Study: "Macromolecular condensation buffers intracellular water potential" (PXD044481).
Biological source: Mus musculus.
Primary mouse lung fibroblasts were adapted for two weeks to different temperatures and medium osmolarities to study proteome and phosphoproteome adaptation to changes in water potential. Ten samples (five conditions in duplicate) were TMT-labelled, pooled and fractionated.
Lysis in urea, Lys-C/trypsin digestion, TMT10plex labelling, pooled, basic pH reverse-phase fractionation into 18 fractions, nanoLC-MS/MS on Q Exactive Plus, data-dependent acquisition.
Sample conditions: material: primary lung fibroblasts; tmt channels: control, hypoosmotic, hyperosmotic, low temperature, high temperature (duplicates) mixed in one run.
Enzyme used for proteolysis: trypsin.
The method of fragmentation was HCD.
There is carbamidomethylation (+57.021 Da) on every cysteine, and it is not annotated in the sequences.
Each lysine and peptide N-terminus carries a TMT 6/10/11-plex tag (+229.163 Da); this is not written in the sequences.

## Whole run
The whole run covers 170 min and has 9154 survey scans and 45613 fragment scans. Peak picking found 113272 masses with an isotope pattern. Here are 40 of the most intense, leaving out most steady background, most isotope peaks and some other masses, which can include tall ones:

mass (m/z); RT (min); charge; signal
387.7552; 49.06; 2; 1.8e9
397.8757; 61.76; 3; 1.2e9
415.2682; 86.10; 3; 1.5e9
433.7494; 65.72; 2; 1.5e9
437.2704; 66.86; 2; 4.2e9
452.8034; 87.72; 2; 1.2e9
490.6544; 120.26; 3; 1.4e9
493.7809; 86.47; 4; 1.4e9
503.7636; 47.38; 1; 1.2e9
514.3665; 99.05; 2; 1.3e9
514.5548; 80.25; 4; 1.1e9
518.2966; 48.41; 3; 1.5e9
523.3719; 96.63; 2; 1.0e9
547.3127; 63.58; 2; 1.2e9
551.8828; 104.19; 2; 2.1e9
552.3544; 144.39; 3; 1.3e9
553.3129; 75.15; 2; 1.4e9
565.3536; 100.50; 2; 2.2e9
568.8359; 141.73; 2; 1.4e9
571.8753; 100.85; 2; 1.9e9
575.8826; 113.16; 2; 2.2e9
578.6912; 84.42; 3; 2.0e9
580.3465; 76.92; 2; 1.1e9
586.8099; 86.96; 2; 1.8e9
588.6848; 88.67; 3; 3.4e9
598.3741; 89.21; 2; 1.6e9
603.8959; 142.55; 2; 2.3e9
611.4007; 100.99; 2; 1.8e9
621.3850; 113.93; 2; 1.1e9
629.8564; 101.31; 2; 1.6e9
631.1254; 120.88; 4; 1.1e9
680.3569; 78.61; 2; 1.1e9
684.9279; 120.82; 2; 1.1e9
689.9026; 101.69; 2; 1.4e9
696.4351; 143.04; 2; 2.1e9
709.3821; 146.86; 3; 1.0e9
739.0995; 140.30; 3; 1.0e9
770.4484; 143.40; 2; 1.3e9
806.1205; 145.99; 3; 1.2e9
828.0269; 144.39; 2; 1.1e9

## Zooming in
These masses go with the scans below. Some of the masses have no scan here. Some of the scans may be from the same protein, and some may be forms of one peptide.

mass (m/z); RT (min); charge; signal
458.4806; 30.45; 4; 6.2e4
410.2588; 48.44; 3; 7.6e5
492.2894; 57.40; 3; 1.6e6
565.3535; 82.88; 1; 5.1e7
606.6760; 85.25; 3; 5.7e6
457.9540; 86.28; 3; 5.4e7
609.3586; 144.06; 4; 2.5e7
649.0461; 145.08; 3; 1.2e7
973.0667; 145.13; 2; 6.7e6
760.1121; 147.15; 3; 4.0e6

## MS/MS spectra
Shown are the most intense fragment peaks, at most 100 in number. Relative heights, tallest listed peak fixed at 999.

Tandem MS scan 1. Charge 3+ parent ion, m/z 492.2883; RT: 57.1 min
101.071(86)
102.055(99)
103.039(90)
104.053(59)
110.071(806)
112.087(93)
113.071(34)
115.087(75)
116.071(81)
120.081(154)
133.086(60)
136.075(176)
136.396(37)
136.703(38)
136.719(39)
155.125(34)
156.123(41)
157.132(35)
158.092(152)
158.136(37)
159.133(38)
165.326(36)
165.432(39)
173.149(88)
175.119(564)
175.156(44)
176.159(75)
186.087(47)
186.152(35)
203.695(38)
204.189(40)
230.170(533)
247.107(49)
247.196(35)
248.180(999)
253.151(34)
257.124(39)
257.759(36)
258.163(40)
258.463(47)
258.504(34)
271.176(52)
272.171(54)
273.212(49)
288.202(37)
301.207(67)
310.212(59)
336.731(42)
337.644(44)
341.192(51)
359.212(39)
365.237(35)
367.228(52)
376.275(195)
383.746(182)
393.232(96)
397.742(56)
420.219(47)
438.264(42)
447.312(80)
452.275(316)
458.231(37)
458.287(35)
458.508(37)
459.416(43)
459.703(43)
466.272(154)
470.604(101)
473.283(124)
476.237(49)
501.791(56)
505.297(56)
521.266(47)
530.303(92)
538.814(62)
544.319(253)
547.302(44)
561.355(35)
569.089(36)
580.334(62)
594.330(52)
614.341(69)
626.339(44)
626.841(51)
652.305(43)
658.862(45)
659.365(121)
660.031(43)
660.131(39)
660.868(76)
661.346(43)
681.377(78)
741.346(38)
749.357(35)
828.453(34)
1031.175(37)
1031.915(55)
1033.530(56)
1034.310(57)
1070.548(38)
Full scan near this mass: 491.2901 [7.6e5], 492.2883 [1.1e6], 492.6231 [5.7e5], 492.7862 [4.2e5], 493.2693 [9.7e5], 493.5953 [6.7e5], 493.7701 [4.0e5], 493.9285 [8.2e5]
Peptide: unidentified

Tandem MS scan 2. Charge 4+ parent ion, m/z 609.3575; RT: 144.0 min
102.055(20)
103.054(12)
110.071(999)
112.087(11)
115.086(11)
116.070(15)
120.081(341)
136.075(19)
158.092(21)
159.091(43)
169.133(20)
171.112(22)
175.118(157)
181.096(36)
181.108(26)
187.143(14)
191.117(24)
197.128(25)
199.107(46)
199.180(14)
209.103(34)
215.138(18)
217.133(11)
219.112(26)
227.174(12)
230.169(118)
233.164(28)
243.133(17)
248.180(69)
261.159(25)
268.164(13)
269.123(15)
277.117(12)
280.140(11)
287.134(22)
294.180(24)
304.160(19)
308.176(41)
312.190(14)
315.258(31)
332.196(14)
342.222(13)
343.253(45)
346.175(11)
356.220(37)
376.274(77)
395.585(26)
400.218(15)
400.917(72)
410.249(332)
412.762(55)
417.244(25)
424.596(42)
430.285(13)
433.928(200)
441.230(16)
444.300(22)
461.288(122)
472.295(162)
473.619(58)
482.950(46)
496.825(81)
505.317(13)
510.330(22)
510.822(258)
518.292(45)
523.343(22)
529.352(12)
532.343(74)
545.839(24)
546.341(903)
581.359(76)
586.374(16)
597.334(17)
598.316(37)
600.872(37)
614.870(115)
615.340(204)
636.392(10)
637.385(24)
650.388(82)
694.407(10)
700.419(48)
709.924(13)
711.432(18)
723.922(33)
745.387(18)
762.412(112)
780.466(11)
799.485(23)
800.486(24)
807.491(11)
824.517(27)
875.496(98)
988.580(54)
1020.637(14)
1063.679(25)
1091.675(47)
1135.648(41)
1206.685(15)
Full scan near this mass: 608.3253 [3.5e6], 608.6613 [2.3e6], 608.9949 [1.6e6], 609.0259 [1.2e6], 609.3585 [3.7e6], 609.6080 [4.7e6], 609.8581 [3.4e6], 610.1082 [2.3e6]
Peptide: RVPELPVAHAFLLFPTIER, 99%
Source protein: Lipid droplet-associated hydrolase (Ldah, A0AAR0Q0P9)
Annotated peaks: 175.118 (y1); 304.160 (y2); 417.244 (y3); 518.292 (y4); 615.340 (y5); 308.176 (y5^2+); 762.412 (y6); 875.496 (y7); 988.580 (y8); 1135.648 (y9); 1206.685 (y10); 711.432 (b4); 356.220 (b4^2+); 824.517 (b5); 412.762 (b5^2+); 461.288 (b6^2+); 1020.637 (b7); 510.822 (b7^2+); 1091.675 (b8); 546.341 (b8^2+); 614.870 (b9^2+); 410.249 (b9^3+); 650.388 (b10^2+); 433.928 (b10^3+); 723.922 (b11^2+); 482.950 (b11^3+); 780.466 (b12^2+); 158.092 (y1-NH3); 287.134 (y2-NH3); 400.218 (y3-NH3); 597.334 (y5-H2O); 598.316 (y5-NH3); 745.387 (y6-NH3); 694.407 (b4-NH3); 807.491 (b5-NH3); 1063.679 (a8); 169.133 (internal VP-CO); 171.112 (internal VA); 181.096 (internal PT-H2O); 181.108 (internal AH-CO); 187.143 (internal TI-CO); 191.117 (internal AF-CO); 197.128 (internal VP); 199.107 (internal PT); 199.180 (internal LL-CO); 209.103 (internal AH); 215.138 (internal TI); 219.112 (internal AF); 227.174 (internal LL); 233.164 (internal FL-CO); 243.133 (internal EL); 261.159 (internal FL); 268.164 (internal PVA); 280.140 (internal AHA); 294.180 (internal PTI-H2O); 312.190 (internal PTI); 332.196 (internal AFL); 346.175 (internal FPT); 441.230 (internal PTIE); 102.055 (Imm-E); 110.071 (Imm-H); 112.087 (Imm-R-NH3); 120.081 (Imm-F); 230.169 (whole tag)

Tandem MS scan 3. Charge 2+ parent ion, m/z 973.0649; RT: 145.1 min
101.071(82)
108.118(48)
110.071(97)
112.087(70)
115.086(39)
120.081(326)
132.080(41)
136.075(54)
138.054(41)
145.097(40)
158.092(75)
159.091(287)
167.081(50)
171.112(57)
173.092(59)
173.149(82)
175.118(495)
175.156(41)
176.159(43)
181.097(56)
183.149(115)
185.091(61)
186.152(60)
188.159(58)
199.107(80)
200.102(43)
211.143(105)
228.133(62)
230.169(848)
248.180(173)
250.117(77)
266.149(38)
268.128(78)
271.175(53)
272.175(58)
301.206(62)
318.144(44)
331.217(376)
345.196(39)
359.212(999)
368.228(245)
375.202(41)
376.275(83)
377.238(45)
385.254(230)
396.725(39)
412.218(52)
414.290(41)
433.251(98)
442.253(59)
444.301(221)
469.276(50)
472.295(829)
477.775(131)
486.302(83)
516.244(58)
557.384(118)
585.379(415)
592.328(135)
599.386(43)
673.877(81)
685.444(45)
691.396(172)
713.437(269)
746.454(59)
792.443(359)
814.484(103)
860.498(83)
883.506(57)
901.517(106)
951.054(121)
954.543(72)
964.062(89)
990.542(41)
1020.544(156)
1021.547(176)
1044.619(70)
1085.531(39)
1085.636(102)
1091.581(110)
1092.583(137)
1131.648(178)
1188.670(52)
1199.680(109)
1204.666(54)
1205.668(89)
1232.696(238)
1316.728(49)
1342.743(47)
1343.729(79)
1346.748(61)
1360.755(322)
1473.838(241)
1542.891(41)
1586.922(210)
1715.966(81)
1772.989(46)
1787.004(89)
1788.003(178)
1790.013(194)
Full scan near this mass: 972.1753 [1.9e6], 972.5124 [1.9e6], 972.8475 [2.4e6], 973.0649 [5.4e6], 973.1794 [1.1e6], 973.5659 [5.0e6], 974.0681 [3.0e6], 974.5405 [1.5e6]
Peptide: ELIQTSALNFLTPLR, 99%
Source protein: Endophilin-B1 (Sh3glb1, Q9JK48)
Annotated peaks: 175.118 (y1); 385.254 (y3); 486.302 (y4); 599.386 (y5); 746.454 (y6); 860.498 (y7); 1044.619 (y9); 1131.648 (y10); 1232.696 (y11); 1360.755 (y12); 1473.838 (y13); 1586.922 (y14); 359.212 (b1); 472.295 (b2); 585.379 (b3); 713.437 (b4); 814.484 (b5); 901.517 (b6); 1085.636 (b8); 1199.680 (b9); 1346.748 (b10); 158.092 (y1-NH3); 271.175 (y2-NH3); 368.228 (y3-NH3); 469.276 (y4-NH3); 1342.743 (y12-H2O); 1343.729 (y12-NH3); 883.506 (b6-H2O); 954.543 (b7-H2O); 331.217 (a1); 444.301 (a2); 557.384 (a3); 685.444 (a4); 964.062 (precursor-H2O^2+); 171.112 (internal TP-CO); 181.097 (internal TP-H2O); 183.149 (internal PL-CO); 199.107 (internal TP); 211.143 (internal PL); 228.133 (internal LN); 375.202 (internal LNF); 101.071 (Imm-Q); 112.087 (Imm-R-NH3); 120.081 (Imm-F); 230.169 (whole tag)

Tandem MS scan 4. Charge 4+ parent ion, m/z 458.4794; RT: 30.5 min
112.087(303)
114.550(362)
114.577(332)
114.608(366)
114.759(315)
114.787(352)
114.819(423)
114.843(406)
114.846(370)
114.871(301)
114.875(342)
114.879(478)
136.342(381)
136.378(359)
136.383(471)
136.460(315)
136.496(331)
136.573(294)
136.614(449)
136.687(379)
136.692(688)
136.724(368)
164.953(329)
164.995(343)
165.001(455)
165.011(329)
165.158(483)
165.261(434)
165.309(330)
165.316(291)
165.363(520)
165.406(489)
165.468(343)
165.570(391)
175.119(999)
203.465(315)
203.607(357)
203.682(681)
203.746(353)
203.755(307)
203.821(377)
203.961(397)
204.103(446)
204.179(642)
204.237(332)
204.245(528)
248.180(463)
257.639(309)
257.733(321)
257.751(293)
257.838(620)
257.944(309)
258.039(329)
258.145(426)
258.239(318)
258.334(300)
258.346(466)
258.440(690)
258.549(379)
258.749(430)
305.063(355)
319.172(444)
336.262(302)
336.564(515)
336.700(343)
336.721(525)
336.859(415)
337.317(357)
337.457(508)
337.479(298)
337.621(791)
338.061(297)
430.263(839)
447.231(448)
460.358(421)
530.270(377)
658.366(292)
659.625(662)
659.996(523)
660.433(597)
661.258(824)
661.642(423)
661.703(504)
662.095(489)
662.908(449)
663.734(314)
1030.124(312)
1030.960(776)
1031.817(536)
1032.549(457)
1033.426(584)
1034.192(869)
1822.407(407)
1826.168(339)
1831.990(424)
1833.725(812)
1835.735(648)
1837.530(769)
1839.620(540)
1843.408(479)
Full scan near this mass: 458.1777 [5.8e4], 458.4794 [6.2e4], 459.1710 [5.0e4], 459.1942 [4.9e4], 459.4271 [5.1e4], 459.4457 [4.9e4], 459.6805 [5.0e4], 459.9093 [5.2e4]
Peptide: no confident match

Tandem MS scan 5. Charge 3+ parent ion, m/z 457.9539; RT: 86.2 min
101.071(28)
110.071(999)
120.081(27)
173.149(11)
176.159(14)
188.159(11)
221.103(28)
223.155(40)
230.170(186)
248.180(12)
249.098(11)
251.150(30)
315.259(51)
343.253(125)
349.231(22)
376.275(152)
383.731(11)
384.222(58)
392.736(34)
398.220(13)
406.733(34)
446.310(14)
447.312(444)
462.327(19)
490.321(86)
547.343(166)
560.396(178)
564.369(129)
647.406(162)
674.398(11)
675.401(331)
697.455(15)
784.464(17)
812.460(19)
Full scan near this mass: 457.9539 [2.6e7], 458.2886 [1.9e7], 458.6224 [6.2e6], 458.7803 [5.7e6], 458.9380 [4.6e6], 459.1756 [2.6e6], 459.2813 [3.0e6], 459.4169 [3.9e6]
Peptide: LFGQHLAK, 99%
Source protein: Torsin-1A (Tor1a, Q9ER39)
Annotated peaks: 376.275 (y1); 447.312 (y2); 560.396 (y3); 697.455 (y4); 349.231 (y4^2+); 343.253 (b1); 490.321 (b2); 547.343 (b3); 675.401 (b4); 812.460 (b5); 406.733 (b5^2+); 398.220 (b5-NH3^2+); 315.259 (a1); 462.327 (a2); 647.406 (a4); 784.464 (a5); 223.155 (internal HL-CO); 251.150 (internal HL); 101.071 (Imm-Q); 110.071 (Imm-H); 120.081 (Imm-F); 230.170 (whole tag)

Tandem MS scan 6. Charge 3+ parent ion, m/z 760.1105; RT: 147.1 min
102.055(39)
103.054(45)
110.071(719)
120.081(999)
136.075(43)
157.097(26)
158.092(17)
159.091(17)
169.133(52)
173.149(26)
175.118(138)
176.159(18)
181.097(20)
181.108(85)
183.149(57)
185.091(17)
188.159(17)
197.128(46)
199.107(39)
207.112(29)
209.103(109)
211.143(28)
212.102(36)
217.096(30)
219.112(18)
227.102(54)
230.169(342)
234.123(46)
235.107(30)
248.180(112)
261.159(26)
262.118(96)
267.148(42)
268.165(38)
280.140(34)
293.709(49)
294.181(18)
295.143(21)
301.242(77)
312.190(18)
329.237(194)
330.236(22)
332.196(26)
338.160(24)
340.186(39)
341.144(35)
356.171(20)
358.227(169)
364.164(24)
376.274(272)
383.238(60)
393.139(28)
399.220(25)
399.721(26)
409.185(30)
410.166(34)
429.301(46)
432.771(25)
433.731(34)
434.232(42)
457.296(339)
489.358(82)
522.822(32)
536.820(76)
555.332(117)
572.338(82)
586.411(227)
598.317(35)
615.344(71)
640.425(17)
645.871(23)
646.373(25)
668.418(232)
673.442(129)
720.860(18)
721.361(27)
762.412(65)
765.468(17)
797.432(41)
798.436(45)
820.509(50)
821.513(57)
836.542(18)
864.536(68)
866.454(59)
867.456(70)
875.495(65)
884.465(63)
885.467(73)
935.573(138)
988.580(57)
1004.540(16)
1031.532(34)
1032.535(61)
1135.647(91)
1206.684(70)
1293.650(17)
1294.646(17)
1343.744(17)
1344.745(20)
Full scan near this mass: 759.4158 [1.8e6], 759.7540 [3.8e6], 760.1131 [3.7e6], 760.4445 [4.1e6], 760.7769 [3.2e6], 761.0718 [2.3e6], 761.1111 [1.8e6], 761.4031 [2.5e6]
Compared with scan 2, the neutral mass is about 156.09 Da lighter. Shared peaks include scan 2's y1, y5, y6, y7, y8, y9 and y10. Shifted by that mass, divided by the ion's charge: that scan's b4 to 555.332 (b3 here), b5 to 668.418 (b4 here), b7 to 864.536 (b6 here), b8 to 935.573 (b7 here), b9^2+ to 536.820 (b8^2+ here).
Peptide: VPELPVAHAFLLFPTIER, 99%
Source protein: Lipid droplet-associated hydrolase (Ldah, A0AAR0Q0P9)
Annotated peaks: 175.118 (y1); 615.344 (y5); 762.412 (y6); 875.495 (y7); 988.580 (y8); 1135.647 (y9); 1206.684 (y10); 1343.744 (y11); 329.237 (b1); 555.332 (b3); 668.418 (b4); 765.468 (b5); 864.536 (b6); 935.573 (b7); 536.820 (b8^2+); 572.338 (b9^2+); 645.871 (b10^2+); 158.092 (y1-NH3); 598.317 (y5-NH3); 301.242 (a1); 640.425 (a4); 836.542 (a6); 169.133 (internal PV-CO); 181.097 (internal PT-H2O); 181.108 (internal AH-CO); 183.149 (internal LP-CO); 197.128 (internal PV); 199.107 (internal PT); 209.103 (internal AH); 211.143 (internal LP); 219.112 (internal AF); 227.102 (internal PE); 261.159 (internal FL); 268.165 (internal PVA); 280.140 (internal AHA); 294.181 (internal PTI-H2O); 312.190 (internal PTI); 332.196 (internal AFL); 340.186 (internal PEL); 356.171 (internal HAF); 102.055 (Imm-E); 110.071 (Imm-H); 120.081 (Imm-F); 230.169 (whole tag); 646.373 (b10^2+ isotope); 1344.745 (y11 isotope)

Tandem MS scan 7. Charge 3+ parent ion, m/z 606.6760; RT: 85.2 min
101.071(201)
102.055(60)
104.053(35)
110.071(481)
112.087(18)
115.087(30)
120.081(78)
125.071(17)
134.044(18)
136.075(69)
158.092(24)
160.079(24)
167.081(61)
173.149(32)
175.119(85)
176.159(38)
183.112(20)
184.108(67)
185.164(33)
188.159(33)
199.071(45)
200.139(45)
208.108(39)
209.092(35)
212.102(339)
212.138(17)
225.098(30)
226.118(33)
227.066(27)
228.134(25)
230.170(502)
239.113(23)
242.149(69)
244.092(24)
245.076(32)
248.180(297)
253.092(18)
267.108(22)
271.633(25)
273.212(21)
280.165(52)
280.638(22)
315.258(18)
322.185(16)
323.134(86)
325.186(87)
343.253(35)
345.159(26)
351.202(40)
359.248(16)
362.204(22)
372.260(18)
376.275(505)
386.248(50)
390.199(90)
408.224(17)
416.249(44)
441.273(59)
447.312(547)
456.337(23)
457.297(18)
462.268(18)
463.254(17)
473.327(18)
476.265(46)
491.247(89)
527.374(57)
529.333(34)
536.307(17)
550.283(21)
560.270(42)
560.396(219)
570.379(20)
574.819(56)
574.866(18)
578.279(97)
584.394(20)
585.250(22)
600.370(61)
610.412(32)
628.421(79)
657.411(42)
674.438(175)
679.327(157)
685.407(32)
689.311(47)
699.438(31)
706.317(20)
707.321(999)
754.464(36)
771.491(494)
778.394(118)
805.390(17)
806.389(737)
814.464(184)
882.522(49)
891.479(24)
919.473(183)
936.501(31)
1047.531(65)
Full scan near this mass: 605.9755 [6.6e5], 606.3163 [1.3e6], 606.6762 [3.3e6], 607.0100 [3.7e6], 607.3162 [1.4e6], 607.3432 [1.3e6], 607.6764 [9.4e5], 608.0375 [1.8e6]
Peptide: CTSEVIQPNLAK, 99%
Source protein: Divergent protein kinase domain 1A (Dipk1a, Q9D6I7)
Annotated peaks: 376.275 (y1); 447.312 (y2); 560.396 (y3); 674.438 (y4); 771.491 (y5); 386.248 (y5^2+); 390.199 (b1); 491.247 (b2); 578.279 (b3); 707.321 (b4); 806.389 (b5); 919.473 (b6); 1047.531 (b7); 359.248 (y1-NH3); 657.411 (y4-NH3); 754.464 (y5-NH3); 882.522 (y6-NH3); 560.270 (b3-H2O); 689.311 (b4-H2O); 362.204 (a1); 463.254 (a2); 550.283 (a3); 679.327 (a4); 778.394 (a5); 891.479 (a6); 184.108 (internal PN-CO); 200.139 (internal NL-CO); 212.102 (internal PN); 226.118 (internal QP); 228.134 (internal NL); 242.149 (internal IQ); 325.186 (internal PNL); 101.071 (Imm-Q); 102.055 (Imm-E); 230.170 (whole tag)

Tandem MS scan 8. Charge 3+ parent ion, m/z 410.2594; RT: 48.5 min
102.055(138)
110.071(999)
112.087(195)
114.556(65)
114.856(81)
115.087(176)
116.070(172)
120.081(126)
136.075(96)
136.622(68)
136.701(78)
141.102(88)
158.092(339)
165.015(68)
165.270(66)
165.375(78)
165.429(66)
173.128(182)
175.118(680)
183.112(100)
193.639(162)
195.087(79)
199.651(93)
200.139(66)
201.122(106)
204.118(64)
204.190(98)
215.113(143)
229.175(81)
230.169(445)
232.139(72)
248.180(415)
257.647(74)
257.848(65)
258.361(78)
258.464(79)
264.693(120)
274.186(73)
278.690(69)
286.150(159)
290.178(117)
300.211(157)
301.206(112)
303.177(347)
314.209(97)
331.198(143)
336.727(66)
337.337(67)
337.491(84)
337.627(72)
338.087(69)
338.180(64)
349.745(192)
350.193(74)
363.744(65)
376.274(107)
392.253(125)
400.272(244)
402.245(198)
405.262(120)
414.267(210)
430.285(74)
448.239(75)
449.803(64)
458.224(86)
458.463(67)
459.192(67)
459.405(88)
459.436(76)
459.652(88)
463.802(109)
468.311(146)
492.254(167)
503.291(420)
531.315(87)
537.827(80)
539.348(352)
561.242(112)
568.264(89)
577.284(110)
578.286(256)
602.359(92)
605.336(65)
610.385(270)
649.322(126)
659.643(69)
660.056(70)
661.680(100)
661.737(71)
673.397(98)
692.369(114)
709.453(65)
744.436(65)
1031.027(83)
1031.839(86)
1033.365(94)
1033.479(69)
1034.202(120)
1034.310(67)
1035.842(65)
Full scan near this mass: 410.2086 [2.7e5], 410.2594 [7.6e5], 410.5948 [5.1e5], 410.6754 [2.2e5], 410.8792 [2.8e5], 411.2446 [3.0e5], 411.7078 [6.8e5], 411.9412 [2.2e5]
Peptide: RVAAVTVAGR, 99%
Source protein: Probable ATP-dependent RNA helicase DHX35 (Dhx35, A2ACQ1)
Annotated peaks: 175.118 (y1); 232.139 (y2); 303.177 (y3); 402.245 (y4); 503.291 (y5); 602.359 (y6); 673.397 (y7); 744.436 (y8); 193.639 (b1^2+); 278.690 (b3^2+); 314.209 (b4^2+); 363.744 (b5^2+); 414.267 (b6^2+); 463.802 (b7^2+); 158.092 (y1-NH3); 215.113 (y2-NH3); 286.150 (y3-NH3); 468.311 (b2-NH3); 539.348 (b3-NH3); 610.385 (b4-NH3); 709.453 (b5-NH3); 405.262 (b6-H2O^2+); 112.087 (Imm-R-NH3); 230.169 (whole tag)

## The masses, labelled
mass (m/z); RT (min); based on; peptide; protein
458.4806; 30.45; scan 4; unknown; -
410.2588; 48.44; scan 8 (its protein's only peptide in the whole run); RVAAVTVAGR; Dhx35 (rests on one peptide)
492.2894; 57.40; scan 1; unknown; -
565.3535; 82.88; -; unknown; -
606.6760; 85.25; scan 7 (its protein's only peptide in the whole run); CTSEVIQPNLAK; Dipk1a (rests on one peptide)
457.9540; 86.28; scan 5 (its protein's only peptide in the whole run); LFGQHLAK; Tor1a (rests on one peptide)
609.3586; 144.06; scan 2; RVPELPVAHAFLLFPTIER; Ldah
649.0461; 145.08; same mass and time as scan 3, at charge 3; ELIQTSALNFLTPLR; Sh3glb1
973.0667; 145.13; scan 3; ELIQTSALNFLTPLR; Sh3glb1
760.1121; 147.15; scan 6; VPELPVAHAFLLFPTIER; Ldah

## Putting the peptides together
- Scans 2 and 6: 2 peptides of Lipid droplet-associated hydrolase (Ldah, A0AAR0Q0P9). These scans cover residues 152-170 of its 326 residues.